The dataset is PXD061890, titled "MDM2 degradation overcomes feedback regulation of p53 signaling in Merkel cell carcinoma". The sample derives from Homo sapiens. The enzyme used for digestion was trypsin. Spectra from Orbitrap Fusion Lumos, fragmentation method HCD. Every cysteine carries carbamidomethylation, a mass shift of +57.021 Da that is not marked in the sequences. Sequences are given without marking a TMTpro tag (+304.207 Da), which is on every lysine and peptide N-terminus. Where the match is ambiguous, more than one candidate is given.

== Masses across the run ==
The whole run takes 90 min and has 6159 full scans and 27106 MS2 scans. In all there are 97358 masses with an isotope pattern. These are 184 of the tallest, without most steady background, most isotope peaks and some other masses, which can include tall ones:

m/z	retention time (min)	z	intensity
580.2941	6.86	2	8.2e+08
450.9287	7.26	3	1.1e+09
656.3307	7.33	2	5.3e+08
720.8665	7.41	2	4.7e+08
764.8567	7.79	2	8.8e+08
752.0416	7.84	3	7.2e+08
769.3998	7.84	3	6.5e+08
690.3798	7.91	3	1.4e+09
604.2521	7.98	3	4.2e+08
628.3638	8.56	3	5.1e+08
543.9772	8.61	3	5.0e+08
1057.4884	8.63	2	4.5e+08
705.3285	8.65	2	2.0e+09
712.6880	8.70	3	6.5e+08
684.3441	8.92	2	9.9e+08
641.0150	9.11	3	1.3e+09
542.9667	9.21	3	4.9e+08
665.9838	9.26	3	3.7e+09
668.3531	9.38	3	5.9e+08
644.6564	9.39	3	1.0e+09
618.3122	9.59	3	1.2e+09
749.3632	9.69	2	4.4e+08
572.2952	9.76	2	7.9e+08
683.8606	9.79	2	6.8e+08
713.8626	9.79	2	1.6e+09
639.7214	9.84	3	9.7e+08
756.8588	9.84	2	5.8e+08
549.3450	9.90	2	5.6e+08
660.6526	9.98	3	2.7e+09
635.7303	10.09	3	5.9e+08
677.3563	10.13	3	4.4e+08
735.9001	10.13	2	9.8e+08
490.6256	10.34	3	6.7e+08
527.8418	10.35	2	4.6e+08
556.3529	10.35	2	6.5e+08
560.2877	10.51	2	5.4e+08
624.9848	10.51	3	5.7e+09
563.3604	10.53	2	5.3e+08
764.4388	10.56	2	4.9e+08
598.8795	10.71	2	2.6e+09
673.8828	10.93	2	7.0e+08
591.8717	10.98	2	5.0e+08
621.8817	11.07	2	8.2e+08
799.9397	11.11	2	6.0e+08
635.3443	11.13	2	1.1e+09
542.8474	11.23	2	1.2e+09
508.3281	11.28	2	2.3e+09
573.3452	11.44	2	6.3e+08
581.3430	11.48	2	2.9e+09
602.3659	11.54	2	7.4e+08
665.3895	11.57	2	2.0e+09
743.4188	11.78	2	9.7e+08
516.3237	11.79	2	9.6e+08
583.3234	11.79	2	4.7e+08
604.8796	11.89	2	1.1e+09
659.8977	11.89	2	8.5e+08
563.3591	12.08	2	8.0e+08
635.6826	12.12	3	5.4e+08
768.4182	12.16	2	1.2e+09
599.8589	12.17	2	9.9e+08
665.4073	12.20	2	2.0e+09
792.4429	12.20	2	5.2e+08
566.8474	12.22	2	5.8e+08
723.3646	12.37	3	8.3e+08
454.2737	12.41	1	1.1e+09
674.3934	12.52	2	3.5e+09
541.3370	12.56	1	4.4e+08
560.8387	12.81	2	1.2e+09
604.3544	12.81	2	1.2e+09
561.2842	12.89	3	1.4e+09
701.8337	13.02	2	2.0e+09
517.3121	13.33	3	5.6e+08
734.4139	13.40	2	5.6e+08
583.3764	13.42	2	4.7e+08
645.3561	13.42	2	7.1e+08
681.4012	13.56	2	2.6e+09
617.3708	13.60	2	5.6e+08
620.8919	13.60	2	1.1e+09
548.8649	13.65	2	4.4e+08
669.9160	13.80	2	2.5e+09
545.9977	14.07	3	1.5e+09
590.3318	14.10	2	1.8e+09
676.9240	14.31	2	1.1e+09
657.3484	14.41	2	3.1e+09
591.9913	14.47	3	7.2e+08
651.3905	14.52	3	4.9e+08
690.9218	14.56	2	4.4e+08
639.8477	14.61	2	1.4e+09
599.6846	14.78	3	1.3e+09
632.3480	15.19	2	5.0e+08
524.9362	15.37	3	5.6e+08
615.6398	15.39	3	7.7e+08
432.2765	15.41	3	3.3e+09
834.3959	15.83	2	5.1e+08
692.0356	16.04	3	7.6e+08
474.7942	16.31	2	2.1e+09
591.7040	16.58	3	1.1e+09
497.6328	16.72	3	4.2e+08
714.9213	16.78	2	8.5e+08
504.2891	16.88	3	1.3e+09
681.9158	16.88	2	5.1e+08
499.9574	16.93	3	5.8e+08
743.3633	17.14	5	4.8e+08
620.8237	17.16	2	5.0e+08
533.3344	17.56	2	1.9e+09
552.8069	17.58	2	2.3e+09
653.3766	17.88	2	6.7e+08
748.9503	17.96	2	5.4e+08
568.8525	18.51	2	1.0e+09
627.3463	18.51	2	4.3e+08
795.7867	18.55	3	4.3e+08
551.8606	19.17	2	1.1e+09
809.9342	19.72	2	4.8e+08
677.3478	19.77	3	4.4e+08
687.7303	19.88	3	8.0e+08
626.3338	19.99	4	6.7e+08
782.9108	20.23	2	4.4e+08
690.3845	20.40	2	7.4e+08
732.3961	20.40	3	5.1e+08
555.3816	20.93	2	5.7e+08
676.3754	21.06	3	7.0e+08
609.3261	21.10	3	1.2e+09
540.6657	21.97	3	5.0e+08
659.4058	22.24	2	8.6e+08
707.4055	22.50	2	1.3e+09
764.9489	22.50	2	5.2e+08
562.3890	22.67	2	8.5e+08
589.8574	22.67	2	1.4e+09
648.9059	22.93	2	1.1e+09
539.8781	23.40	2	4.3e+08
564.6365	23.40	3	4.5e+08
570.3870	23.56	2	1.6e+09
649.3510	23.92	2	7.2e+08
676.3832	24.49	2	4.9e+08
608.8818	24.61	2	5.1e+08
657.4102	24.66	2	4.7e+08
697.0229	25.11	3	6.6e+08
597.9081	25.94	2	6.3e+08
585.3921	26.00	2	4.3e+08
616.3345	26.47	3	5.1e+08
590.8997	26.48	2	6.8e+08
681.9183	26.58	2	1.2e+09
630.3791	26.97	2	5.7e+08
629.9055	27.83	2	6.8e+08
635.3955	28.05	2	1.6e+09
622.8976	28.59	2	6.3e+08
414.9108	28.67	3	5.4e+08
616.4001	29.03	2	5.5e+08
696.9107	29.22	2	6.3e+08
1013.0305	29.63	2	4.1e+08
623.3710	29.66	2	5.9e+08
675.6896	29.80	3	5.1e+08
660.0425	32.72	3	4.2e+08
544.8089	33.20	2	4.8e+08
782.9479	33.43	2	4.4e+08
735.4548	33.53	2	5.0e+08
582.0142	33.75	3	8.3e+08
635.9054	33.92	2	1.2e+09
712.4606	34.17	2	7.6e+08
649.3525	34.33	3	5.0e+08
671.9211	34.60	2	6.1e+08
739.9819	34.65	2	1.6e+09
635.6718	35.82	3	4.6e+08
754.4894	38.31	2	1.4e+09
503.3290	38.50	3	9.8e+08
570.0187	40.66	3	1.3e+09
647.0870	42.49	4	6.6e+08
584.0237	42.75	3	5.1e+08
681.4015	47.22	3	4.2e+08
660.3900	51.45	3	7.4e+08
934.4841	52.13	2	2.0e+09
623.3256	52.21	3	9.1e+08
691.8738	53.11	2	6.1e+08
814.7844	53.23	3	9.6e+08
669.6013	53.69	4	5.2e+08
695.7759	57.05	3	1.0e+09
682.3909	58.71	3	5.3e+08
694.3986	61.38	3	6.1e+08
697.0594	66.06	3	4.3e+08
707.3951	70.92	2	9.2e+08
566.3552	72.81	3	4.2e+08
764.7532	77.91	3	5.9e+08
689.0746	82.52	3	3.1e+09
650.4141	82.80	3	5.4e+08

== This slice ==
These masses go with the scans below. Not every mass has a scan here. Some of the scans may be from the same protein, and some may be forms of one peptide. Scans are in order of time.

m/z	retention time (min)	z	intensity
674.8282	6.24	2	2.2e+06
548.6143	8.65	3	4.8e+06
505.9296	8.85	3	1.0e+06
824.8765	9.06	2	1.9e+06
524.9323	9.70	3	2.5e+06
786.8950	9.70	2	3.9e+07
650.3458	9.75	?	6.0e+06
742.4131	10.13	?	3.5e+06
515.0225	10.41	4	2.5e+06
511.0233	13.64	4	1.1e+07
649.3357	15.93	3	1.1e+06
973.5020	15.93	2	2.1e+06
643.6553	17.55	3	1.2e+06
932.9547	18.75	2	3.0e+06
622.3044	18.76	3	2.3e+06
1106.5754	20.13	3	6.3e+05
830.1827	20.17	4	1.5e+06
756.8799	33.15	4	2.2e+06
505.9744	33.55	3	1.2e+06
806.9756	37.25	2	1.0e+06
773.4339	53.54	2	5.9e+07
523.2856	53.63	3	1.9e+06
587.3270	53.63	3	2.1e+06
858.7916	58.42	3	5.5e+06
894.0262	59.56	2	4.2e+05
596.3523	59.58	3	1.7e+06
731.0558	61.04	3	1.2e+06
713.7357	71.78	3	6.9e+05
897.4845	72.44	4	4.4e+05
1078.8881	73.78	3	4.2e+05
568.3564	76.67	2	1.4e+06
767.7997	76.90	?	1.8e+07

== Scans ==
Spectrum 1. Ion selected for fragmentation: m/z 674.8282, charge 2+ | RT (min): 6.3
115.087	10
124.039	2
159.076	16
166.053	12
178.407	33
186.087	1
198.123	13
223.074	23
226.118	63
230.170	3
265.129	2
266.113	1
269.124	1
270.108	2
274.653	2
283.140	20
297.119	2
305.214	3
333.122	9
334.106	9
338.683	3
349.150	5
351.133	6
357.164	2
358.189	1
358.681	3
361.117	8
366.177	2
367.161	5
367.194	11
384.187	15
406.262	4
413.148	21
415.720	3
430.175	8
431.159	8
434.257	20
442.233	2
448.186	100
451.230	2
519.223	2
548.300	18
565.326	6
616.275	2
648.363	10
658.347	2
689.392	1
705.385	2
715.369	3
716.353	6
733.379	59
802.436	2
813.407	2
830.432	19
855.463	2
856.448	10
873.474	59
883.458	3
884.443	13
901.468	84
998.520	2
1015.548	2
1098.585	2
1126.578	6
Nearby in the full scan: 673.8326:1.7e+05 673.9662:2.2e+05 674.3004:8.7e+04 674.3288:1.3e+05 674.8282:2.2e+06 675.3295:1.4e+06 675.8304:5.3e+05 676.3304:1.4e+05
Assignments:
m/z 166.053: y1
m/z 223.074: y2
m/z 351.133: y3
m/z 448.186: y4
m/z 519.223: y5
m/z 616.275: y6
m/z 434.257: b1
m/z 548.300: b2
m/z 733.379: b4
m/z 830.432: b5
m/z 901.468: b6
m/z 998.520: b7
m/z 1126.578: b8
m/z 159.076: y2-64
m/z 333.122: y3-18
m/z 334.106: y3-17
m/z 384.187: y4-64
m/z 430.175: y4-18
m/z 431.159: y4-17
m/z 658.347: b3-18
m/z 715.369: b4-18
m/z 716.353: b4-17
m/z 813.407: b5-17
m/z 883.458: b6-18
m/z 884.443: b6-17
m/z 406.262: a1
m/z 648.363: a3
m/z 705.385: a4
m/z 802.436: a5
m/z 873.474: a6
m/z 1098.585: a8
m/z 186.087: int(QG)
m/z 198.123: int(PQ-28)
m/z 226.118: int(PQ)
m/z 283.140: int(QGP)
m/z 451.230: int(PAPQG)
m/z 305.214: intact tag
Peptide: ENQGPAPQGM(ox) - high
Protein: pre-mRNA 3' end processing protein WDR33 (WDR33, Q9C0J8)

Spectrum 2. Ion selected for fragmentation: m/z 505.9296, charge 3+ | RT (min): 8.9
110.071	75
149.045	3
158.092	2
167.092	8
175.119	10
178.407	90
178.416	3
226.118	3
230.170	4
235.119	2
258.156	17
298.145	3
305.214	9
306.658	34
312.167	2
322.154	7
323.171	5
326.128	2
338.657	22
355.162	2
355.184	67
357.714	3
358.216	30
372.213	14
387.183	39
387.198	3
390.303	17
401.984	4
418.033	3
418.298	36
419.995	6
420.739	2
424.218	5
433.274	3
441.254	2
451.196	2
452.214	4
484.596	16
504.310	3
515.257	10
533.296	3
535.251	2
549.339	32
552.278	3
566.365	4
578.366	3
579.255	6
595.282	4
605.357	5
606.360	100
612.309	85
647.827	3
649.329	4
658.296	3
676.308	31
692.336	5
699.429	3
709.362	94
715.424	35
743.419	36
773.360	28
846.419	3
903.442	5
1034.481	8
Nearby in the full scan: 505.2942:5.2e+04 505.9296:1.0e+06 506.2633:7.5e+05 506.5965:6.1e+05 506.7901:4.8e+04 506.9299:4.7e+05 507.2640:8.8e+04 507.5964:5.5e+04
Assignments:
m/z 175.119: y1
m/z 322.154: y2
m/z 451.196: y3
m/z 579.255: y4
m/z 676.308: y5
m/z 338.657: y5^2+
m/z 773.360: y6
m/z 387.183: y6^2+
m/z 418.298: b1
m/z 549.339: b2
m/z 606.360: b3
m/z 743.419: b4
m/z 372.213: b4^2+
m/z 420.739: b5^2+
m/z 533.296: b7^2+
m/z 158.092: y1-17
m/z 258.156: y2-64
m/z 387.198: y3-64
m/z 515.257: y4-64
m/z 612.309: y5-64
m/z 658.296: y5-18
m/z 306.658: y5-64^2+
m/z 709.362: y6-64
m/z 355.184: y6-64^2+
m/z 846.419: y7-64
m/z 903.442: y8-64
m/z 1034.481: y9-64
m/z 390.303: a1
m/z 578.366: a3
m/z 715.424: a4
m/z 484.596: precursor-64^3+
m/z 226.118: int(PQ)
m/z 235.119: int(HP)
m/z 323.171: int(PPQ)
m/z 326.128: int(MGH)
m/z 355.162: int(PQE)
m/z 452.214: int(PPQE)
m/z 110.071: imm H
m/z 305.214: intact tag
Peptide: IMGHPPQEM(ox)R - high
Protein: pre-mRNA 3' end processing protein WDR33 (WDR33, Q9C0J8)

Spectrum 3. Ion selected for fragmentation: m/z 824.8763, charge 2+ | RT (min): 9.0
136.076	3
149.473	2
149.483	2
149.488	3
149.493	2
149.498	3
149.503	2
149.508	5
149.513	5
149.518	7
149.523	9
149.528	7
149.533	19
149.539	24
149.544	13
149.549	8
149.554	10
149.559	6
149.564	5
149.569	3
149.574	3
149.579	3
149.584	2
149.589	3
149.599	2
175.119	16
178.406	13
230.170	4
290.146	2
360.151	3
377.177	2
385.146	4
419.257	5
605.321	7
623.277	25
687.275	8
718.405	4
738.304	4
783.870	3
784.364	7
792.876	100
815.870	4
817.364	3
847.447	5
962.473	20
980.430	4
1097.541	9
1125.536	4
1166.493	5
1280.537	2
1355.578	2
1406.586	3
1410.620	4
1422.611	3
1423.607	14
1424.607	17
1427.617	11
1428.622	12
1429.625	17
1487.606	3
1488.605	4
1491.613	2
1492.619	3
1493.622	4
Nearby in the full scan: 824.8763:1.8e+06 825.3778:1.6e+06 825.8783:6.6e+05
Assignments:
m/z 175.119: y1
m/z 290.146: y2
m/z 377.177: y3
m/z 687.275: y5
m/z 419.257: b1
m/z 605.321: b3
m/z 718.405: b4
m/z 847.447: b5
m/z 962.473: b6
m/z 1125.536: b7
m/z 360.151: y3-17
m/z 623.277: y5-64
m/z 738.304: y6-64
m/z 980.430: y8-64
m/z 1166.493: y10-64
m/z 1097.541: a7
m/z 792.876: precursor-64^2+
m/z 815.870: precursor-18^2+
m/z 136.076: imm Y
Peptide: NGELEDYM(ox)SDR - high
Protein: DNA repair protein XRCC1 (XRCC1, P18887)

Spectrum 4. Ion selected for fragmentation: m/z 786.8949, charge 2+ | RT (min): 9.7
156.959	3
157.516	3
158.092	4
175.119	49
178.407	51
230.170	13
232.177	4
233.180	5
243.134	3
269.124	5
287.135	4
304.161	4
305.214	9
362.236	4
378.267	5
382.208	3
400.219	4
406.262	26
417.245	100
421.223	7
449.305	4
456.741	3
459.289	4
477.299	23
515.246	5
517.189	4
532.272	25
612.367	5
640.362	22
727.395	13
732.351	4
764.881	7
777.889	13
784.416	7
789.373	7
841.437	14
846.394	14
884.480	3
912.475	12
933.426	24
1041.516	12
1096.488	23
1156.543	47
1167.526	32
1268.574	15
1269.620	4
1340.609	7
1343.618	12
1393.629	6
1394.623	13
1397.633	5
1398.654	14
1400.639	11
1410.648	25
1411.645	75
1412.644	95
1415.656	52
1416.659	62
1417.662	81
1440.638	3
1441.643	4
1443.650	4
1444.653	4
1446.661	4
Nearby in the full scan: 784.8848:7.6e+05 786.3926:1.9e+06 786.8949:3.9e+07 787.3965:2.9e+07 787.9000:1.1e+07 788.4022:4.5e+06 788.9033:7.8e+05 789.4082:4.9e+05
Assignments:
m/z 175.119: y1
m/z 304.161: y2
m/z 417.245: y3
m/z 532.272: y4
m/z 732.351: y6
m/z 789.373: y7
m/z 846.394: y8
m/z 933.426: y9
m/z 1096.488: y10
m/z 1167.526: y11
m/z 406.262: b1
m/z 477.299: b2
m/z 640.362: b3
m/z 727.395: b4
m/z 784.416: b5
m/z 841.437: b6
m/z 912.475: b7
m/z 1041.516: b8
m/z 1156.543: b9
m/z 1269.620: b10
m/z 158.092: y1-17
m/z 287.135: y2-17
m/z 400.219: y3-17
m/z 515.246: y4-17
m/z 459.289: b2-18
m/z 378.267: a1
m/z 449.305: a2
m/z 612.367: a3
m/z 884.480: a7
m/z 777.889: precursor-18^2+
m/z 243.134: int(LE)
m/z 305.214: intact tag
Peptide: TAYSGGAEDLER - high
Protein: RNA-binding motif protein, X-linked 2 (RBMX2, Q9Y388)

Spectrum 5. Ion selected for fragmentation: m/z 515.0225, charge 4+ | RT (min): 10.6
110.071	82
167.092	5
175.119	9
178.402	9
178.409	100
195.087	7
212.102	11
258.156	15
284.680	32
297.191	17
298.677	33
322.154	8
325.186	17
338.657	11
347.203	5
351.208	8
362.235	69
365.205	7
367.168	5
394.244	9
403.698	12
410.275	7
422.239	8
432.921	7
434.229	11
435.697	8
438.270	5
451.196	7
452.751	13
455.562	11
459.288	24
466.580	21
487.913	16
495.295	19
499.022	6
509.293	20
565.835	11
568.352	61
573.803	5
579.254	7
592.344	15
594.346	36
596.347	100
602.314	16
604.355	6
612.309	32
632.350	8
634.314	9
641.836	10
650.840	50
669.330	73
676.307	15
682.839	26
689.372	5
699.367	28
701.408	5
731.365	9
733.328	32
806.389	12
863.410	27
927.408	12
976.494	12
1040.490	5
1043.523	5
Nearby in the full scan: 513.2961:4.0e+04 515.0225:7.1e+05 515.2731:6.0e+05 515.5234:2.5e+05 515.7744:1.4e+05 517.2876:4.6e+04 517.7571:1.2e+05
Assignments:
m/z 175.119: y1
m/z 322.154: y2
m/z 451.196: y3
m/z 579.254: y4
m/z 676.307: y5
m/z 338.657: y5^2+
m/z 733.328: y6
m/z 367.168: y6^2+
m/z 435.697: y7^2+
m/z 927.408: y8
m/z 1040.490: y9
m/z 634.314: y12^2+
m/z 682.839: y13^2+
m/z 455.562: y13^3+
m/z 731.365: y14^2+
m/z 487.913: y14^3+
m/z 362.235: b1
m/z 459.288: b2
m/z 596.347: b3
m/z 298.677: b3^2+
m/z 347.203: b4^2+
m/z 452.751: b7^2+
m/z 509.293: b8^2+
m/z 565.835: b9^2+
m/z 594.346: b10^2+
m/z 258.156: y2-64
m/z 612.309: y5-64
m/z 669.330: y6-64
m/z 806.389: y7-64
m/z 403.698: y7-64^2+
m/z 863.410: y8-64
m/z 976.494: y9-64
m/z 602.314: y12-64^2+
m/z 650.840: y13-64^2+
m/z 699.367: y14-64^2+
m/z 568.352: a3
m/z 499.022: precursor-64^4+
m/z 167.092: int(GH-28)
m/z 195.087: int(GH)
m/z 212.102: int(PGG)
m/z 325.186: int(PGGL)
m/z 422.239: int(PPGGL)
m/z 438.270: int(PGGLL)
m/z 495.295: int(PGGLLG)
m/z 110.071: imm H
Peptide: GPHPPGGLLGHGPQEM(ox)R - high
Protein: pre-mRNA 3' end processing protein WDR33 (WDR33, Q9C0J8)

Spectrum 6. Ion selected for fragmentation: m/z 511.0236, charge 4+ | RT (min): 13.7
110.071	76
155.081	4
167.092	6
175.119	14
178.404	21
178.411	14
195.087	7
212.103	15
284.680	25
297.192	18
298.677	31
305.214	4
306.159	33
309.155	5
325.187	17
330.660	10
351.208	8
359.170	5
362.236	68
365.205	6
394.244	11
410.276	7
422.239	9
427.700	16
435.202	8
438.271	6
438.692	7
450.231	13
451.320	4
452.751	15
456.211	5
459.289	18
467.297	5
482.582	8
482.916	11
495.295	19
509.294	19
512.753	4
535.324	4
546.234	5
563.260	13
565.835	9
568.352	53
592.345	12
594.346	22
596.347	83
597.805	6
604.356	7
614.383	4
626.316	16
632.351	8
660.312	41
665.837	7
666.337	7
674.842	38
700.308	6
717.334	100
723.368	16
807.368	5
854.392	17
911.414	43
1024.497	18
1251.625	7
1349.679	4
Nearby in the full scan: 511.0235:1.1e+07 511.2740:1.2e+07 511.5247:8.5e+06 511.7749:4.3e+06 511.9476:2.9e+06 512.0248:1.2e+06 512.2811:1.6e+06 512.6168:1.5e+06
Relative to scan 5, the neutral mass is about 16.00 Da lighter. Shared peaks include that scan's b2, b3, b3^2+, b7^2+, b8^2+, b9^2+, b10^2+ and y1. Moved by the same mass, divided by the ion's charge: scan 5's y2 to 306.159, y3 to 435.202, y4 to 563.260, y5 to 660.312, y5^2+ to 330.660.
Assignments:
m/z 175.119: y1
m/z 306.159: y2
m/z 435.202: y3
m/z 563.260: y4
m/z 660.312: y5
m/z 330.660: y5^2+
m/z 717.334: y6
m/z 359.170: y6^2+
m/z 854.392: y7
m/z 427.700: y7^2+
m/z 911.414: y8
m/z 456.211: y8^2+
m/z 1024.497: y9
m/z 512.753: y9^2+
m/z 597.805: y11^2+
m/z 1251.625: y12
m/z 626.316: y12^2+
m/z 674.842: y13^2+
m/z 450.231: y13^3+
m/z 723.368: y14^2+
m/z 482.582: y14^3+
m/z 362.236: b1
m/z 459.289: b2
m/z 596.347: b3
m/z 298.677: b3^2+
m/z 452.751: b7^2+
m/z 509.294: b8^2+
m/z 565.835: b9^2+
m/z 594.346: b10^2+
m/z 546.234: y4-17
m/z 700.308: y6-17
m/z 665.837: y13-18^2+
m/z 568.352: a3
m/z 155.081: int(PG)
m/z 167.092: int(GH-28)
m/z 195.087: int(GH)
m/z 212.103: int(PGG)
m/z 309.155: int(PPGG)
m/z 325.187: int(PGGL)
m/z 422.239: int(PPGGL)
m/z 438.271: int(PGGLL)
m/z 495.295: int(PGGLLG)
m/z 535.324: int(PPGGLL)
m/z 110.071: imm H
m/z 305.214: intact tag
m/z 482.916: y14^3+ M+1
m/z 666.337: y13-18^2+ M+1
Peptide: GPHPPGGLLGHGPQEMR - high
Protein: pre-mRNA 3' end processing protein WDR33 (WDR33, Q9C0J8)

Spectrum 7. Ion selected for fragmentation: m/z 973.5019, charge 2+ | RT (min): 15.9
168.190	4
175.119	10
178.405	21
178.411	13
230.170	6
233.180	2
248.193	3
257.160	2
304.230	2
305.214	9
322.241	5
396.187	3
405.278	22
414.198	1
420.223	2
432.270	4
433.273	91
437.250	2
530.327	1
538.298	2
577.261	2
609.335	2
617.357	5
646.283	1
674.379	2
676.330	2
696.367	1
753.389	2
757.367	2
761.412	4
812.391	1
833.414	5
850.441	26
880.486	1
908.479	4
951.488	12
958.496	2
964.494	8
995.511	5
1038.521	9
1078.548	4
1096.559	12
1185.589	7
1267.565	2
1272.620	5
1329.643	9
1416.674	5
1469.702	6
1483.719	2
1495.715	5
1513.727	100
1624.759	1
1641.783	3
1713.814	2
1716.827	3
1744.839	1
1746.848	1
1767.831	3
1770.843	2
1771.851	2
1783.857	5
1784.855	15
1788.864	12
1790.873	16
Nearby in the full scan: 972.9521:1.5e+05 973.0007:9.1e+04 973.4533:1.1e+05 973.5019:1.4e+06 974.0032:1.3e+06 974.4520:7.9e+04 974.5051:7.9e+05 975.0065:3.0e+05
Assignments:
m/z 175.119: y1
m/z 437.250: y3
m/z 538.298: y4
m/z 609.335: y5
m/z 696.367: y6
m/z 753.389: y7
m/z 850.441: y8
m/z 951.488: y9
m/z 1038.521: y10
m/z 1185.589: y11
m/z 1272.620: y12
m/z 1329.643: y13
m/z 1416.674: y14
m/z 1513.727: y15
m/z 757.367: y15^2+
m/z 433.273: b1
m/z 530.327: b2
m/z 617.357: b3
m/z 674.379: b4
m/z 761.412: b5
m/z 908.479: b6
m/z 995.511: b7
m/z 1096.559: b8
m/z 257.160: y2-17
m/z 420.223: y3-17
m/z 833.414: y8-17
m/z 1495.715: y15-18
m/z 1078.548: b8-18
m/z 405.278: a1
m/z 880.486: a6
m/z 964.494: precursor-18^2+
m/z 414.198: int(PGSAT)
m/z 577.261: int(PGSATY)
m/z 305.214: intact tag
Peptide: QPSGSFSTPGSATYVR - high
Protein: Signal-induced proliferation-associated 1-like protein 3 (SIPA1L3, O60292)

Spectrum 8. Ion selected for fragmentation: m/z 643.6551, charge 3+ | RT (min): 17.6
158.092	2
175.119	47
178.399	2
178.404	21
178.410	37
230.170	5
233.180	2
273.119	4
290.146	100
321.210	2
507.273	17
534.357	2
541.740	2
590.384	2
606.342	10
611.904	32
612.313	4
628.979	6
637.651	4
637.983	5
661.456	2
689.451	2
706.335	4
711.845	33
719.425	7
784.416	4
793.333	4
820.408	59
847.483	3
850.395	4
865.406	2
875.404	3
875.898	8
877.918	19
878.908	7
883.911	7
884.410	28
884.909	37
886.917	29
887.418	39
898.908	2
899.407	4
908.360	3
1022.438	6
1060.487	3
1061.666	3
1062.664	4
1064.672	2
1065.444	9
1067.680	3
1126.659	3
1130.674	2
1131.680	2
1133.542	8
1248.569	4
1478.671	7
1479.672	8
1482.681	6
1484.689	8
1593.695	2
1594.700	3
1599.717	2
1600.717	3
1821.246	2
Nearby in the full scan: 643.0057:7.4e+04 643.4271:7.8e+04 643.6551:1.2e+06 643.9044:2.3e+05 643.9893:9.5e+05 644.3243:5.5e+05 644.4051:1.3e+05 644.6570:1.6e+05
Assignments:
m/z 175.119: y1
m/z 290.146: y2
m/z 706.335: y6
m/z 541.740: y10^2+
m/z 711.845: y13^2+
m/z 507.273: b2
m/z 606.342: b3
m/z 719.425: b4
m/z 847.483: b5
m/z 158.092: y1-17
m/z 273.119: y2-17
m/z 1065.444: y10-17
m/z 637.651: precursor-18^3+
m/z 637.983: precursor-17^3+
Peptide: SDVLQPGAEVTTDDR with a sodium ion in place of a proton (+21.982 Da) (unlocalised) - fairly high
Protein: Protein transport protein Sec24C (SEC24C, P53992)

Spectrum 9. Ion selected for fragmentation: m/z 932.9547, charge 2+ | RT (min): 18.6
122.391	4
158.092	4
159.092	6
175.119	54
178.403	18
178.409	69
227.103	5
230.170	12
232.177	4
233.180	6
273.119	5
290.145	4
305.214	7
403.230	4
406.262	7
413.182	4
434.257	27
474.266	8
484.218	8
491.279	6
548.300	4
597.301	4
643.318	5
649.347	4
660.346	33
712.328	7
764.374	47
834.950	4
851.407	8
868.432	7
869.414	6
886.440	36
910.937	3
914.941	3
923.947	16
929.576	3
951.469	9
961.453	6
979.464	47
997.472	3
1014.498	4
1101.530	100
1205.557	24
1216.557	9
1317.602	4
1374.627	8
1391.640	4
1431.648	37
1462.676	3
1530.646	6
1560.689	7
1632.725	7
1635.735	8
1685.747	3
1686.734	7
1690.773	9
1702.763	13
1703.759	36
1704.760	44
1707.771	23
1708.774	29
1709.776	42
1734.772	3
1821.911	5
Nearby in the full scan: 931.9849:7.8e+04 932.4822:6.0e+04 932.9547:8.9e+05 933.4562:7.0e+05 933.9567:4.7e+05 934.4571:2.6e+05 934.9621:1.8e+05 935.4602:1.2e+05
Assignments:
m/z 175.119: y1
m/z 290.145: y2
m/z 403.230: y3
m/z 474.266: y4
m/z 660.346: y5
m/z 886.440: y7
m/z 1014.498: y8
m/z 1101.530: y9
m/z 1216.557: y10
m/z 1317.602: y11
m/z 1374.627: y12
m/z 1431.648: y13
m/z 434.257: b1
m/z 491.279: b2
m/z 548.300: b3
m/z 649.347: b4
m/z 764.374: b5
m/z 851.407: b6
m/z 979.464: b7
m/z 1205.557: b9
m/z 1391.640: b10
m/z 1462.676: b11
m/z 1690.773: b13
m/z 158.092: y1-17
m/z 273.119: y2-17
m/z 643.318: y5-17
m/z 868.432: y7-18
m/z 869.414: y7-17
m/z 997.472: y8-17
m/z 961.453: b7-18
m/z 406.262: a1
m/z 951.469: a7
m/z 923.947: precursor-18^2+
m/z 227.103: int(PE)
m/z 413.182: int(PEW)
m/z 484.218: int(PEWA)
m/z 597.301: int(PEWAL)
m/z 712.328: int(PEWALD)
m/z 159.092: imm W
m/z 305.214: intact tag
Peptide: EGGTDSQPEWALDR - high
Protein: Transmembrane prolyl 4-hydroxylase (P4HTM, Q9NXG6)

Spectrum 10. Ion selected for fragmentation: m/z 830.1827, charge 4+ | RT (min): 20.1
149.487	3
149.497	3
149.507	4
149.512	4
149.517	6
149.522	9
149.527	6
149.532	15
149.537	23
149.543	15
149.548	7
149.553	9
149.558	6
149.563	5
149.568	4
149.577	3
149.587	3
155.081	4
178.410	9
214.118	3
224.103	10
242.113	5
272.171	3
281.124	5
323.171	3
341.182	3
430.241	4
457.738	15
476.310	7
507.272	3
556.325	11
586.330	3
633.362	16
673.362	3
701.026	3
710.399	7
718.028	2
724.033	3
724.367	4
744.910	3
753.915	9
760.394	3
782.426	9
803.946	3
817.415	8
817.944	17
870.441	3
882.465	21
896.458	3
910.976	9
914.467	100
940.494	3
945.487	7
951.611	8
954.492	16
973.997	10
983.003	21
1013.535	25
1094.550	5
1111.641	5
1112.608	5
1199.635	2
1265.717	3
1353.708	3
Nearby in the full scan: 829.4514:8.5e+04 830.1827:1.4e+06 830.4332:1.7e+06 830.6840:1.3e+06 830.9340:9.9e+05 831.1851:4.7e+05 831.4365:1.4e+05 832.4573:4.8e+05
Assignments:
m/z 272.171: y2
m/z 430.241: y4
m/z 586.330: y6
m/z 673.362: y7
m/z 760.394: y8
m/z 817.415: y9
m/z 914.467: y10
m/z 457.738: y10^2+
m/z 1013.535: y11
m/z 507.272: y11^2+
m/z 1112.608: y12
m/z 1199.635: y13
m/z 1353.708: y15
m/z 951.611: b3
m/z 476.310: b3^2+
m/z 1111.641: b4
m/z 556.325: b4^2+
m/z 1265.717: b6
m/z 633.362: b6^2+
m/z 710.399: b8^2+
m/z 753.915: b9^2+
m/z 782.426: b10^2+
m/z 817.944: b11^2+
m/z 882.465: b12^2+
m/z 910.976: b13^2+
m/z 954.492: b14^2+
m/z 983.003: b15^2+
m/z 896.458: y10-18
m/z 744.910: b9-18^2+
m/z 945.487: b14-18^2+
m/z 973.997: b15-18^2+
m/z 1094.550: b18-18^2+
m/z 155.081: int(PG)
m/z 214.118: int(GVG)
m/z 224.103: int(PGS-18)
m/z 242.113: int(PGS)
m/z 341.182: int(PGSV)
Peptide: KVDCPGPGSGAEGSGPGSVVPGSSGVGTPR - high
Protein: Transcription initiation factor TFIID subunit 4 (TAF4, O00268)

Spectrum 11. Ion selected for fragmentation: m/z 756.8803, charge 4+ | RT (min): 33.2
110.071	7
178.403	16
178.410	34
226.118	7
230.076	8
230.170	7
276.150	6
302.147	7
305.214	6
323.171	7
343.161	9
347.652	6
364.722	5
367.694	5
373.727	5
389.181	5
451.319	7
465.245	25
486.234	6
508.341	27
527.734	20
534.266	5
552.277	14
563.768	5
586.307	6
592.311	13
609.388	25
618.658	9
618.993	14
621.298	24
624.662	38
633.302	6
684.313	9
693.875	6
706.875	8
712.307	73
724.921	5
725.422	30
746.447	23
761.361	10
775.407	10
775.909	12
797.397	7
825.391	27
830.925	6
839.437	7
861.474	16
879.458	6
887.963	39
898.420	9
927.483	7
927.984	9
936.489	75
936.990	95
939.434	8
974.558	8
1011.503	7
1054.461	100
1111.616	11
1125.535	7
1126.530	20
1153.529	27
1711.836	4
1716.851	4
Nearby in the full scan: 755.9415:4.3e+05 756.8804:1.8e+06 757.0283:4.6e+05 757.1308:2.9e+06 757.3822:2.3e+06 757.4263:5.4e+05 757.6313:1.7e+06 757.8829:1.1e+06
Assignments:
m/z 451.319: y1
m/z 508.341: y2
m/z 609.388: y3
m/z 746.447: y4
m/z 373.727: y4^2+
m/z 861.474: y5
m/z 974.558: y6
m/z 1111.616: y7
m/z 693.875: y9^2+
m/z 775.407: y10^2+
m/z 839.437: y11^2+
m/z 887.963: y12^2+
m/z 592.311: y12^3+
m/z 936.489: y13^2+
m/z 624.662: y13^3+
m/z 465.245: b1
m/z 552.277: b2
m/z 712.307: b3
m/z 825.391: b4
m/z 939.434: b5
m/z 1054.461: b6
m/z 1153.529: b7
m/z 364.722: y4-18^2+
m/z 830.925: y11-17^2+
m/z 927.483: y13-18^2+
m/z 927.984: y13-17^2+
m/z 534.266: b2-18
m/z 684.313: a3
m/z 797.397: a4
m/z 1125.535: a7
m/z 226.118: int(PQ)
m/z 230.076: int(ND)
m/z 323.171: int(PPQ)
m/z 343.161: int(IND)
m/z 389.181: int(PQY)
m/z 486.234: int(PPQY)
m/z 633.302: int(PPQYF)
m/z 761.361: int(PPQYFQ)
m/z 110.071: imm H
m/z 305.214: intact tag
m/z 775.909: y10^2+ M+1
m/z 936.990: y13^2+ M+1
Peptide: CSCINDVPPQYFQHLDHTGK - high
Protein: Protein transport protein Sec24C (SEC24C, P53992)

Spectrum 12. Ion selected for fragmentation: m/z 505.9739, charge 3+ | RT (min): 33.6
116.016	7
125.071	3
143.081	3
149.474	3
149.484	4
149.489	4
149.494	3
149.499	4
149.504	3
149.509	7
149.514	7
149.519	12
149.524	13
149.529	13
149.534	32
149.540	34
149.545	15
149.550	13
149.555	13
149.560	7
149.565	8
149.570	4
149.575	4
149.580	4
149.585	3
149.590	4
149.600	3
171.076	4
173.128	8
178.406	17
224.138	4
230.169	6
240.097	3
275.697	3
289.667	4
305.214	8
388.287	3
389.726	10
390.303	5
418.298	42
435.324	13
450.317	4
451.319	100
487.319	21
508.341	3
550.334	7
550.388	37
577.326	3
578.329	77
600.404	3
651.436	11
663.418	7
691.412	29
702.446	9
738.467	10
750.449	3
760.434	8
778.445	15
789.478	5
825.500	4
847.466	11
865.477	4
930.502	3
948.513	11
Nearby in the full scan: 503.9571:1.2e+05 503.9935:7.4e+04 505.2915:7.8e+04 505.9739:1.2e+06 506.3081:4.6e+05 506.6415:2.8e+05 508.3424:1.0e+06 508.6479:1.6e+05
Assignments:
m/z 451.319: y1
m/z 550.388: y2
m/z 275.697: y2^2+
m/z 651.436: y3
m/z 738.467: y4
m/z 825.500: y5
m/z 418.298: b1
m/z 578.329: b2
m/z 691.412: b3
m/z 778.445: b4
m/z 865.477: b5
m/z 760.434: b4-18
m/z 847.466: b5-18
m/z 948.513: b6-18
m/z 390.303: a1
m/z 550.334: a2
m/z 663.418: a3
m/z 750.449: a4
m/z 305.214: intact tag
Peptide: LCLSSTVK - high
Protein: Serine/threonine-protein kinase ULK1 (ULK1, O75385)

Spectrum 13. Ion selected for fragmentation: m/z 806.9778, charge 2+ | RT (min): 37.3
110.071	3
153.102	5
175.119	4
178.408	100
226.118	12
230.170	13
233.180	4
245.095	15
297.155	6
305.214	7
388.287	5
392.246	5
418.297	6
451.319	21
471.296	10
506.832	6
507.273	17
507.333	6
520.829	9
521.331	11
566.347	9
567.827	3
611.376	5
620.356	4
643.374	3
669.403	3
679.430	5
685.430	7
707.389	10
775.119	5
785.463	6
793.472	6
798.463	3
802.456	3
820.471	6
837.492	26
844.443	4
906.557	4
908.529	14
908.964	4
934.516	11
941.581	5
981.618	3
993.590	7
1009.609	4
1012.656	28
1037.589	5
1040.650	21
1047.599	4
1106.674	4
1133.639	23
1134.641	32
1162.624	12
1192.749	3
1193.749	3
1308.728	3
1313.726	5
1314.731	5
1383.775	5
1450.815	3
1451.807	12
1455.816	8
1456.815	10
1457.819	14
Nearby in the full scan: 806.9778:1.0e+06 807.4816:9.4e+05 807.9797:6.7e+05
Assignments:
m/z 451.319: y1
m/z 566.347: y2
m/z 679.430: y3
m/z 793.472: y4
m/z 906.557: y5
m/z 993.590: y6
m/z 1106.674: y7
m/z 392.246: b1
m/z 507.273: b2
m/z 620.356: b3
m/z 707.389: b4
m/z 820.471: b5
m/z 934.516: b6
m/z 1047.599: b7
m/z 1162.624: b8
m/z 802.456: b5-18
m/z 798.463: precursor-17^2+
m/z 305.214: intact tag
Peptide: SDISLNIDK - high
Protein: Breast cancer type 2 susceptibility protein (BRCA2, P51587)

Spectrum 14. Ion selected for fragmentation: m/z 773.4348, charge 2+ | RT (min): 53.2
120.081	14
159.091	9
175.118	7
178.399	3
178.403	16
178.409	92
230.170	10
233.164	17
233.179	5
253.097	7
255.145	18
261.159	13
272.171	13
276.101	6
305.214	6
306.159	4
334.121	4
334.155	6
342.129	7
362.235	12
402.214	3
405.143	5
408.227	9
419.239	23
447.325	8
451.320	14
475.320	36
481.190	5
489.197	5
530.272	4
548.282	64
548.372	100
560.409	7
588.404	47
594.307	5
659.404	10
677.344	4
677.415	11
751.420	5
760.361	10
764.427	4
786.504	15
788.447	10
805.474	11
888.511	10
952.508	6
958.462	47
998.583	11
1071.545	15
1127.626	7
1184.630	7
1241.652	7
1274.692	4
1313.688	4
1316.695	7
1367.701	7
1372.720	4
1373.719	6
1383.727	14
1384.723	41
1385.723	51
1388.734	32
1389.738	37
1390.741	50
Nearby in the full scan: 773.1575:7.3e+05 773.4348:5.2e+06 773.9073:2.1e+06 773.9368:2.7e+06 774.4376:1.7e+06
Assignments:
m/z 175.118: y1
m/z 272.171: y2
m/z 419.239: y3
m/z 548.282: y4
m/z 760.361: y6
m/z 958.462: y8
m/z 1071.545: y9
m/z 1184.630: y10
m/z 362.235: b1
m/z 475.320: b2
m/z 588.404: b3
m/z 786.504: b5
m/z 998.583: b7
m/z 1127.626: b8
m/z 1274.692: b9
m/z 255.145: y2-17
m/z 402.214: y3-17
m/z 530.272: y4-18
m/z 447.325: a2
m/z 560.409: a3
m/z 764.427: precursor-18^2+
m/z 342.129: int(PDE)
m/z 489.197: int(PDEF)
m/z 120.081: imm F
m/z 305.214: intact tag
Peptide: GLLPTPDEFPR - high
Protein: pre-mRNA 3' end processing protein WDR33 (WDR33, Q9C0J8)

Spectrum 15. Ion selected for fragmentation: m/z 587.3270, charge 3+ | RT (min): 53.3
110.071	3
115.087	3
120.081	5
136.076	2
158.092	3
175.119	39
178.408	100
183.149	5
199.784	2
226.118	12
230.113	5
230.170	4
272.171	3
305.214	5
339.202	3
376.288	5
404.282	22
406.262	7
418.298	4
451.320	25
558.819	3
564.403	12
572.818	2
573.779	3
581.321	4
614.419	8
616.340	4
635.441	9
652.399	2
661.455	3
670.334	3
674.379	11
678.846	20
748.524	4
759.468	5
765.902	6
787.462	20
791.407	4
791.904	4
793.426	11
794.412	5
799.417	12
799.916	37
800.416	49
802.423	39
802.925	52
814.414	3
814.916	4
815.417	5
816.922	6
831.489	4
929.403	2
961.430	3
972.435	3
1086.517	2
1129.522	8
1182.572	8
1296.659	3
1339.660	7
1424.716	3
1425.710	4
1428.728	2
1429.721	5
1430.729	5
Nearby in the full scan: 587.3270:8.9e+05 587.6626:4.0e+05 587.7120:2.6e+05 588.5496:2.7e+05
Assignments:
m/z 175.119: y1
m/z 616.340: y5
m/z 573.779: y10^2+
m/z 678.846: y12^2+
m/z 404.282: b1
m/z 614.419: b3
m/z 158.092: y1-17
m/z 961.430: y8-17
m/z 1129.522: y10-17
m/z 1339.660: y12-17
m/z 670.334: y12-17^2+
m/z 376.288: a1
m/z 581.321: precursor-18^3+
m/z 305.214: intact tag
Peptide: VPIPAPNEVLNDR and a sodium ion in place of a proton (+21.982 Da), position not fixed by the fragments - low
Protein: pre-mRNA 3' end processing protein WDR33 (WDR33, Q9C0J8), if the peptide is right

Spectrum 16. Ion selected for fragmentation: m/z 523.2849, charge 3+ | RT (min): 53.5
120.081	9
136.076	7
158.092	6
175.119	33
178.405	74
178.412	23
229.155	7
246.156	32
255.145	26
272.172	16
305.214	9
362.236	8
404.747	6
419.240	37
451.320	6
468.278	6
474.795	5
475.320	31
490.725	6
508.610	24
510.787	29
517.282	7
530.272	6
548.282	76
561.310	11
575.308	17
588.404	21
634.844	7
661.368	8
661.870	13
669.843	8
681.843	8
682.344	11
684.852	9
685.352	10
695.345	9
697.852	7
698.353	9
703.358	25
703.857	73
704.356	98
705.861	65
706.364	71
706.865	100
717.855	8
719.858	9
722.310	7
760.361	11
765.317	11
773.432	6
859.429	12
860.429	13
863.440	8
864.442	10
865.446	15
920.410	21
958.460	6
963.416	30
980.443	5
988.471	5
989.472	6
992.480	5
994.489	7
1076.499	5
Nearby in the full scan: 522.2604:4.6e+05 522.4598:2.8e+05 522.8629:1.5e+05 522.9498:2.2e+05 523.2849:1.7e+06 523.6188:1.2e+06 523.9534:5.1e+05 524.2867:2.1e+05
Against scan 14, the neutral mass is about 21.98 Da heavier. The peaks in common include scan 14's b1, b2, b3, y1, y2, y3 and y4. Moved by the same mass: scan 14's y8 to 980.443.
Assignments:
m/z 175.119: y1
m/z 272.172: y2
m/z 419.240: y3
m/z 548.282: y4
m/z 980.443: y8
m/z 490.725: y8^2+
m/z 362.236: b1
m/z 475.320: b2
m/z 588.404: b3
m/z 158.092: y1-17
m/z 255.145: y2-17
m/z 530.272: y4-18
m/z 765.317: y6-17
m/z 963.416: y8-17
m/z 1076.499: y9-17
m/z 517.282: precursor-18^3+
m/z 120.081: imm F
m/z 305.214: intact tag
Peptide: GLLPTPDEFPR with a sodium ion in place of a proton (+21.982 Da) (unlocalised) - fairly high
Protein: pre-mRNA 3' end processing protein WDR33 (WDR33, Q9C0J8)

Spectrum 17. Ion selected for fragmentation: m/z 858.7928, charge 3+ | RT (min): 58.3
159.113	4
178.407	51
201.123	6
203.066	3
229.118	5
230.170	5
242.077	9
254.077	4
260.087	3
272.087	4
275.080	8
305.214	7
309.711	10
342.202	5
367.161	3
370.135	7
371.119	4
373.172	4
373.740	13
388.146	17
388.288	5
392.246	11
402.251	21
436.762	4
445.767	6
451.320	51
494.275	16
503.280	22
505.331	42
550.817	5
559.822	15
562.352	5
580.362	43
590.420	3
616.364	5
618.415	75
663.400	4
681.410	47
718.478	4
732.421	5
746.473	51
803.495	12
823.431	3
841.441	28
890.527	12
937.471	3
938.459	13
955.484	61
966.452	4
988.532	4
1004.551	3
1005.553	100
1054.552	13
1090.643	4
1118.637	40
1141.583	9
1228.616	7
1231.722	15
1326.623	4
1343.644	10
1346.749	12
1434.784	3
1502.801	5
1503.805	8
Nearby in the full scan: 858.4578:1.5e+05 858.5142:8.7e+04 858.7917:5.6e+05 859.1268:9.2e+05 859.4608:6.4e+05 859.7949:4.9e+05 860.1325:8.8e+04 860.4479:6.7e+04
Assignments:
m/z 451.320: y1
m/z 580.362: y2
m/z 681.410: y3
m/z 841.441: y4
m/z 955.484: y5
m/z 1054.552: y6
m/z 1141.583: y7
m/z 1228.616: y8
m/z 1343.644: y9
m/z 392.246: b1
m/z 505.331: b2
m/z 618.415: b3
m/z 746.473: b4
m/z 803.495: b5
m/z 890.527: b6
m/z 1005.553: b7
m/z 1118.637: b8
m/z 1231.722: b9
m/z 1346.749: b10
m/z 562.352: y2-18
m/z 663.400: y3-18
m/z 823.431: y4-18
m/z 937.471: y5-18
m/z 938.459: y5-17
m/z 1326.623: y9-17
m/z 988.532: b7-17
m/z 1502.801: b12-18
m/z 590.420: a3
m/z 718.478: a4
m/z 1090.643: a8
m/z 201.123: int(DL-28)
m/z 203.066: int(SD)
m/z 229.118: int(DL)
m/z 242.077: int(GSD-18)
m/z 260.087: int(GSD)
m/z 275.080: int(NC)
m/z 342.202: int(DLL)
m/z 373.172: int(GSDL)
m/z 388.146: int(QGSD)
m/z 305.214: intact tag
m/z 1503.805: b12-18 M+1
Peptide: SLLQGSDLLDSSVNCTEK - high
Protein: CASP8-associated protein 2 (CASP8AP2, Q9UKL3)

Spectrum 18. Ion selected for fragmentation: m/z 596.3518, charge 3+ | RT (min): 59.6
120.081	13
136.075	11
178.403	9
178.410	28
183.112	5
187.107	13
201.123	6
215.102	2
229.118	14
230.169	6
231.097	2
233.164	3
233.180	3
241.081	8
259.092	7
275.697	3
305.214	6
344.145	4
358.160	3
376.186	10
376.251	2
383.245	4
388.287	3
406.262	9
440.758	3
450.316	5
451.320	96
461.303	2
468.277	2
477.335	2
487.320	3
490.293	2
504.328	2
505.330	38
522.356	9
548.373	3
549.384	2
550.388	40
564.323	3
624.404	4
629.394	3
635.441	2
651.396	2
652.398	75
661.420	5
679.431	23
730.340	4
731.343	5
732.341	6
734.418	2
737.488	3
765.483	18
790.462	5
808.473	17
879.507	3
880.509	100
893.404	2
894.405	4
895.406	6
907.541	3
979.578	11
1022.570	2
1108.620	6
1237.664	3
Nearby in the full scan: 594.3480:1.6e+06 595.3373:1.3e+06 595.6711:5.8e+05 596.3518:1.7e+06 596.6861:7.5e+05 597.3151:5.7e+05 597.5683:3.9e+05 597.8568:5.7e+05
Assignments:
m/z 451.320: y1
m/z 550.388: y2
m/z 275.697: y2^2+
m/z 679.431: y3
m/z 808.473: y4
m/z 907.541: y5
m/z 1022.570: y6
m/z 406.262: b1
m/z 505.330: b2
m/z 652.398: b3
m/z 765.483: b4
m/z 880.509: b5
m/z 979.578: b6
m/z 1108.620: b7
m/z 1237.664: b8
m/z 661.420: y3-18
m/z 790.462: y4-18
m/z 487.320: b2-18
m/z 477.335: a2
m/z 624.404: a3
m/z 737.488: a4
m/z 187.107: int(DV-28)
m/z 201.123: int(ID-28)
m/z 215.102: int(DV)
m/z 229.118: int(ID)
m/z 231.097: int(EE-28)
m/z 241.081: int(EE-18)
m/z 259.092: int(EE)
m/z 344.145: int(DVE)
m/z 358.160: int(VEE)
m/z 376.186: int(FID)
m/z 120.081: imm F
m/z 305.214: intact tag
Peptide: TVFIDVEEVK - high
Protein: MORC family CW-type zinc finger protein 4 (MORC4, Q8TE76)

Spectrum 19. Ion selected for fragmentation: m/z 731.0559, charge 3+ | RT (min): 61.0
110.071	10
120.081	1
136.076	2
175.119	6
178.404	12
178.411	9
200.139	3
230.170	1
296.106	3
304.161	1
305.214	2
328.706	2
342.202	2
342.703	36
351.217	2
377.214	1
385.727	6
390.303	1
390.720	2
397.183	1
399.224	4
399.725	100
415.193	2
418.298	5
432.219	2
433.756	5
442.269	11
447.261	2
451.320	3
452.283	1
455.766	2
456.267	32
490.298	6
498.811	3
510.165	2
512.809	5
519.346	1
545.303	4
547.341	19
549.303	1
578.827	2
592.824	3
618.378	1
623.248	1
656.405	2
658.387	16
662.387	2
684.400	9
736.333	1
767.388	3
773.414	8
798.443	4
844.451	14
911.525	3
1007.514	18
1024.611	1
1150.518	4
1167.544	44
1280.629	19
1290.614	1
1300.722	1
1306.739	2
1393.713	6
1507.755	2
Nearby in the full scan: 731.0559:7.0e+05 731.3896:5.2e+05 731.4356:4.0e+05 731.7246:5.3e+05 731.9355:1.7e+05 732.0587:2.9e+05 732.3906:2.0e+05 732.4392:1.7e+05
Assignments:
m/z 175.119: y1
m/z 304.161: y2
m/z 432.219: y3
m/z 545.303: y4
m/z 658.387: y5
m/z 773.414: y6
m/z 844.451: y7
m/z 1007.514: y8
m/z 1167.544: y9
m/z 1280.629: y10
m/z 1393.713: y11
m/z 1507.755: y12
m/z 418.298: b1
m/z 547.341: b2
m/z 684.400: b3
m/z 342.703: b3^2+
m/z 798.443: b4
m/z 399.725: b4^2+
m/z 911.525: b5
m/z 456.267: b5^2+
m/z 1024.611: b6
m/z 512.809: b6^2+
m/z 592.824: b7^2+
m/z 767.388: b10^2+
m/z 415.193: y3-17
m/z 1150.518: y9-17
m/z 390.720: b4-18^2+
m/z 447.261: b5-18^2+
m/z 390.303: a1
m/z 519.346: a2
m/z 656.405: a3
m/z 342.202: int(DLI)
m/z 510.165: int(CYAD)
m/z 110.071: imm H
m/z 136.076: imm Y
m/z 305.214: intact tag
Peptide: IEHNLICYADLIQER - high
Protein: Rotatin (RTTN, Q86VV8)

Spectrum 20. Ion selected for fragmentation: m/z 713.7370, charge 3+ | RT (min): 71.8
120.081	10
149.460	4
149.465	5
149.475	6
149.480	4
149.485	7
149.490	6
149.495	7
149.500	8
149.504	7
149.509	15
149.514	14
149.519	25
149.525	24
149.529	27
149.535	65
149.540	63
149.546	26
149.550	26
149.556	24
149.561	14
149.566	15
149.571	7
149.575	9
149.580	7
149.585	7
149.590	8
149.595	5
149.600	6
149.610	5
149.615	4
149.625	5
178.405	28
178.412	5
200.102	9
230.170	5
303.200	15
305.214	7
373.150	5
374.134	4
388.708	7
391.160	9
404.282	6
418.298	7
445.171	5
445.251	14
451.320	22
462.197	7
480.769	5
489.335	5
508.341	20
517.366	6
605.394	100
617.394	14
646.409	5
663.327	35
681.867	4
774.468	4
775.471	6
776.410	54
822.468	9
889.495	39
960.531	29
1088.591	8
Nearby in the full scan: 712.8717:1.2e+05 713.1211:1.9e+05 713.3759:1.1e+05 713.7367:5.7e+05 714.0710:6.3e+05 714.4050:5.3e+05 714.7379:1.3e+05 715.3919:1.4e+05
Assignments:
m/z 451.320: y1
m/z 508.341: y2
m/z 605.394: y3
m/z 303.200: y3^2+
m/z 663.327: b3
m/z 776.410: b4
m/z 889.495: b5
m/z 960.531: b6
m/z 1088.591: b7
m/z 391.160: int(QFD)
m/z 462.197: int(AQFD)
m/z 120.081: imm F
m/z 305.214: intact tag
Peptide: ENDLLAQFDAIPGK - high
Protein: MORC family CW-type zinc finger protein 4 (MORC4, Q8TE76)

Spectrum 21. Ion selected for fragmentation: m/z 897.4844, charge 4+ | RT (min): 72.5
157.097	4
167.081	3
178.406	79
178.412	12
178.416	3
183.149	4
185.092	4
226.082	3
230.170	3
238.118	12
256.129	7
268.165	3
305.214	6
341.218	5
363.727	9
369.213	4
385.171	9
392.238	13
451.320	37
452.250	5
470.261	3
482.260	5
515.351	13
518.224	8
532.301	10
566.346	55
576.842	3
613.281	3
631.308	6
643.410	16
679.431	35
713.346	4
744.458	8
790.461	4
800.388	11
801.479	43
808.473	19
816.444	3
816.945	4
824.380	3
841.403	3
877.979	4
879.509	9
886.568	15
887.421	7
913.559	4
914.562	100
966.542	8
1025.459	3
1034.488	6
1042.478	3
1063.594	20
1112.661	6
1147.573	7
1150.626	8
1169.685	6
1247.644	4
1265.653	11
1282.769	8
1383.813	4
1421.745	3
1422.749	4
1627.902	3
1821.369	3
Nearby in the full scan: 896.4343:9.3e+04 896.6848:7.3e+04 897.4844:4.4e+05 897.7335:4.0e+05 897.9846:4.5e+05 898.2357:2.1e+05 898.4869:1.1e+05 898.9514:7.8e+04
Assignments:
m/z 451.320: y1
m/z 566.346: y2
m/z 679.431: y3
m/z 808.473: y4
m/z 879.509: y5
m/z 966.542: y6
m/z 1063.594: y7
m/z 532.301: y7^2+
m/z 1150.626: y8
m/z 1265.653: y9
m/z 1421.745: y11
m/z 816.444: y13^2+
m/z 515.351: b2
m/z 643.410: b3
m/z 744.458: b4
m/z 801.479: b5
m/z 914.562: b6
m/z 1112.661: b8
m/z 1169.685: b9
m/z 1282.769: b10
m/z 1383.813: b11
m/z 790.461: y4-18
m/z 1247.644: y9-18
m/z 886.568: a6
m/z 157.097: int(GV)
m/z 167.081: int(SP-18)
m/z 185.092: int(SP)
m/z 238.118: int(PTG-18)
m/z 256.129: int(PTG)
m/z 268.165: int(GLP)
m/z 369.213: int(TGLP)
m/z 385.171: int(PSAE)
m/z 470.261: int(PTGLT)
m/z 482.260: int(PLGVD)
m/z 613.281: int(PSAELD)
m/z 305.214: intact tag
m/z 816.945: y13^2+ M+1
m/z 1422.749: y11 M+1
Peptide: PLQTGLPTGLTENQSGGPLGVDSPSAELDK - high
Protein: Polyhomeotic-like protein 1 (PHC1, P78364)

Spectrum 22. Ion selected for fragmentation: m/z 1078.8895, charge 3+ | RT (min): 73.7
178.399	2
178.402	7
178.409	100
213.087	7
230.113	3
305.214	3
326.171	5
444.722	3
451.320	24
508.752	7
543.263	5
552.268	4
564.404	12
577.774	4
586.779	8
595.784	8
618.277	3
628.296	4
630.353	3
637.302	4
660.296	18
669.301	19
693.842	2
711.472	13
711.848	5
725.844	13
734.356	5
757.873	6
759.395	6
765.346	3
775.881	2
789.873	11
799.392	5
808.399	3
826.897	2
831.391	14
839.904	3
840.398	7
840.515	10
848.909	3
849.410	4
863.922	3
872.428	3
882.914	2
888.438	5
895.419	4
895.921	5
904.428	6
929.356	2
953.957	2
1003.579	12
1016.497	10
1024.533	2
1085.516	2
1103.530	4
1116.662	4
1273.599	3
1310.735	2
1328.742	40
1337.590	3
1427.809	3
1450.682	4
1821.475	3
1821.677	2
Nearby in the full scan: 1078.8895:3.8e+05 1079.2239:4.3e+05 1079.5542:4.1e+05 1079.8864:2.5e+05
Assignments:
m/z 451.320: y1
m/z 564.404: y2
m/z 711.472: y3
m/z 840.515: y4
m/z 1003.579: y5
m/z 1116.662: y6
m/z 1328.742: y8
m/z 1427.809: y9
m/z 630.353: b3
m/z 759.395: b4
m/z 888.438: b5
m/z 444.722: b5^2+
m/z 1016.497: b6
m/z 508.752: b6^2+
m/z 1103.530: b7
m/z 552.268: b7^2+
m/z 595.784: b8^2+
m/z 1337.590: b9
m/z 669.301: b9^2+
m/z 1450.682: b10
m/z 725.844: b10^2+
m/z 789.873: b11^2+
m/z 840.398: b12^2+
m/z 904.428: b13^2+
m/z 953.957: b14^2+
m/z 1310.735: y8-18
m/z 1085.516: b7-18
m/z 543.263: b7-18^2+
m/z 586.779: b8-18^2+
m/z 1273.599: b9-64
m/z 660.296: b9-18^2+
m/z 831.391: b12-18^2+
m/z 895.419: b13-18^2+
m/z 895.921: b13-17^2+
m/z 213.087: int(PD)
m/z 230.113: int(QT)
m/z 326.171: int(PDI)
m/z 618.277: int(PDIYE)
m/z 765.346: int(PDIYEF)
m/z 305.214: intact tag
Peptide: STHEEQSSM(ox)IQTQVPDIYEFLK - high
Protein: CASP8-associated protein 2 (CASP8AP2, Q9UKL3)

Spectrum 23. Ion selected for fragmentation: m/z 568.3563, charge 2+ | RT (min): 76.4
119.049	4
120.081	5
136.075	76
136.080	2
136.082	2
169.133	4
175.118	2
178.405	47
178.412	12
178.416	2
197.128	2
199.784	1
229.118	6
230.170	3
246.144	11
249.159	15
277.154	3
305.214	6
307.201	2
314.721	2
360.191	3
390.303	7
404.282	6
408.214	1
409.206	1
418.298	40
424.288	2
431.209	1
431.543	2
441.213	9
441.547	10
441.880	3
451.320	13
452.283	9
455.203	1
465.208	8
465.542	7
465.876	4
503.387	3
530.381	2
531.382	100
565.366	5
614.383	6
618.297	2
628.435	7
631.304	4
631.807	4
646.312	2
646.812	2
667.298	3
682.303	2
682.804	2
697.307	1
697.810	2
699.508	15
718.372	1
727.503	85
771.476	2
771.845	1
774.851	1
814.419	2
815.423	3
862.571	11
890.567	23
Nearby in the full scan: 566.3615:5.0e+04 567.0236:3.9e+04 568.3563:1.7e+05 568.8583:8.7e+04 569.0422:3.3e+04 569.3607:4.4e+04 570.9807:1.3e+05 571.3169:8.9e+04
Assignments:
m/z 246.144: y2
m/z 409.206: y3
m/z 418.298: b1
m/z 531.382: b2
m/z 628.435: b3
m/z 727.503: b4
m/z 890.567: b5
m/z 229.118: y2-17
m/z 390.303: a1
m/z 503.387: a2
m/z 699.508: a4
m/z 862.571: a5
m/z 169.133: int(PV-28)
m/z 197.128: int(PV)
m/z 249.159: int(YL-28)
m/z 277.154: int(YL)
m/z 360.191: int(PVY)
m/z 136.075: imm Y
m/z 305.214: intact tag
Peptide: LLPVYLN - fairly high
Protein: Protein transport protein Sec24C (SEC24C, P53992)

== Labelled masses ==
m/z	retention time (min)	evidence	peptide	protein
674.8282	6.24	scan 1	ENQGPAPQGM(ox)	WDR33
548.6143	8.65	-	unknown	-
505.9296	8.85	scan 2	IMGHPPQEM(ox)R	WDR33
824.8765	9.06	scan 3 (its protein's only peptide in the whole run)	NGELEDYM(ox)SDR	XRCC1 (rests on one peptide)
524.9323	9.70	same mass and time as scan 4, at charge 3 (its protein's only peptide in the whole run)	TAYSGGAEDLER	RBMX2 (rests on one peptide)
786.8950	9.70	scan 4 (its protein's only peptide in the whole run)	TAYSGGAEDLER	RBMX2 (rests on one peptide)
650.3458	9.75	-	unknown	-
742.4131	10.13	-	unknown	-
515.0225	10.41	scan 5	GPHPPGGLLGHGPQEM(ox)R	WDR33
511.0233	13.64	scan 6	GPHPPGGLLGHGPQEMR	WDR33
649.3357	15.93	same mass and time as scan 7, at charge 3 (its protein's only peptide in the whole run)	QPSGSFSTPGSATYVR	SIPA1L3 (rests on one peptide)
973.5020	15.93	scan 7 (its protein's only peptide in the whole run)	QPSGSFSTPGSATYVR	SIPA1L3 (rests on one peptide)
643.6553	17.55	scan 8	SDVLQPGAEVTTDDR plus a sodium ion in place of a proton (+21.982 Da), site not determined	SEC24C
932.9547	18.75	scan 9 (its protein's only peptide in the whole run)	EGGTDSQPEWALDR	P4HTM (rests on one peptide)
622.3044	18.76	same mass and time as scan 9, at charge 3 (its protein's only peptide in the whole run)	EGGTDSQPEWALDR	P4HTM (rests on one peptide)
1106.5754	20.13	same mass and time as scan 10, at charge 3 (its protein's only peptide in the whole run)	KVDCPGPGSGAEGSGPGSVVPGSSGVGTPR	TAF4 (rests on one peptide)
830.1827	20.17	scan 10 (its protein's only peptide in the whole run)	KVDCPGPGSGAEGSGPGSVVPGSSGVGTPR	TAF4 (rests on one peptide)
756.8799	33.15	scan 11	CSCINDVPPQYFQHLDHTGK	SEC24C
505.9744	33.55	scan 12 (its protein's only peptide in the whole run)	LCLSSTVK	ULK1 (rests on one peptide)
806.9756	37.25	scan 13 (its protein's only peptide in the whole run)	SDISLNIDK	BRCA2 (rests on one peptide)
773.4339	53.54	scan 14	GLLPTPDEFPR	WDR33
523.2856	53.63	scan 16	GLLPTPDEFPR, carrying a sodium ion in place of a proton (+21.982 Da) at an undetermined site	WDR33
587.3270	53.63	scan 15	VPIPAPNEVLNDR plus a sodium ion in place of a proton (+21.982 Da), site not determined (only a guess)	WDR33, if the peptide is right
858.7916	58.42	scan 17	SLLQGSDLLDSSVNCTEK	CASP8AP2
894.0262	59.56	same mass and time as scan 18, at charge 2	TVFIDVEEVK	MORC4
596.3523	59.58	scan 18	TVFIDVEEVK	MORC4
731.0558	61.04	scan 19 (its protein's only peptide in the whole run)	IEHNLICYADLIQER	RTTN (rests on one peptide)
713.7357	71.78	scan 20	ENDLLAQFDAIPGK	MORC4
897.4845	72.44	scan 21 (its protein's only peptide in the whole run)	PLQTGLPTGLTENQSGGPLGVDSPSAELDK	PHC1 (rests on one peptide)
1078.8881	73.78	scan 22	STHEEQSSM(ox)IQTQVPDIYEFLK	CASP8AP2
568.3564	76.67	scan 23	LLPVYLN	SEC24C
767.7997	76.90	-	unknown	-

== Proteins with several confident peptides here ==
- Scans 1, 2, 5, 6, 14 and 16: 4 peptides of pre-mRNA 3' end processing protein WDR33 (WDR33, Q9C0J8). These scans cover residues 792-828 and 1162-1172 of its 1336 residues. Scan 15 may belong here too.
- Scans 8, 11 and 23: 3 peptides of Protein transport protein Sec24C (SEC24C, P53992). These scans cover residues 450-469, 903-909 and 914-928 of its 1094 residues.
- Scans 17 and 22: 2 peptides of CASP8-associated protein 2 (CASP8AP2, Q9UKL3). These scans cover residues 1316-1333 and 1610-1631 of its 1982 residues.
- Scans 18 and 20: 2 peptides of MORC family CW-type zinc finger protein 4 (MORC4, Q8TE76). These scans cover residues 70-79 and 200-213 of its 937 residues.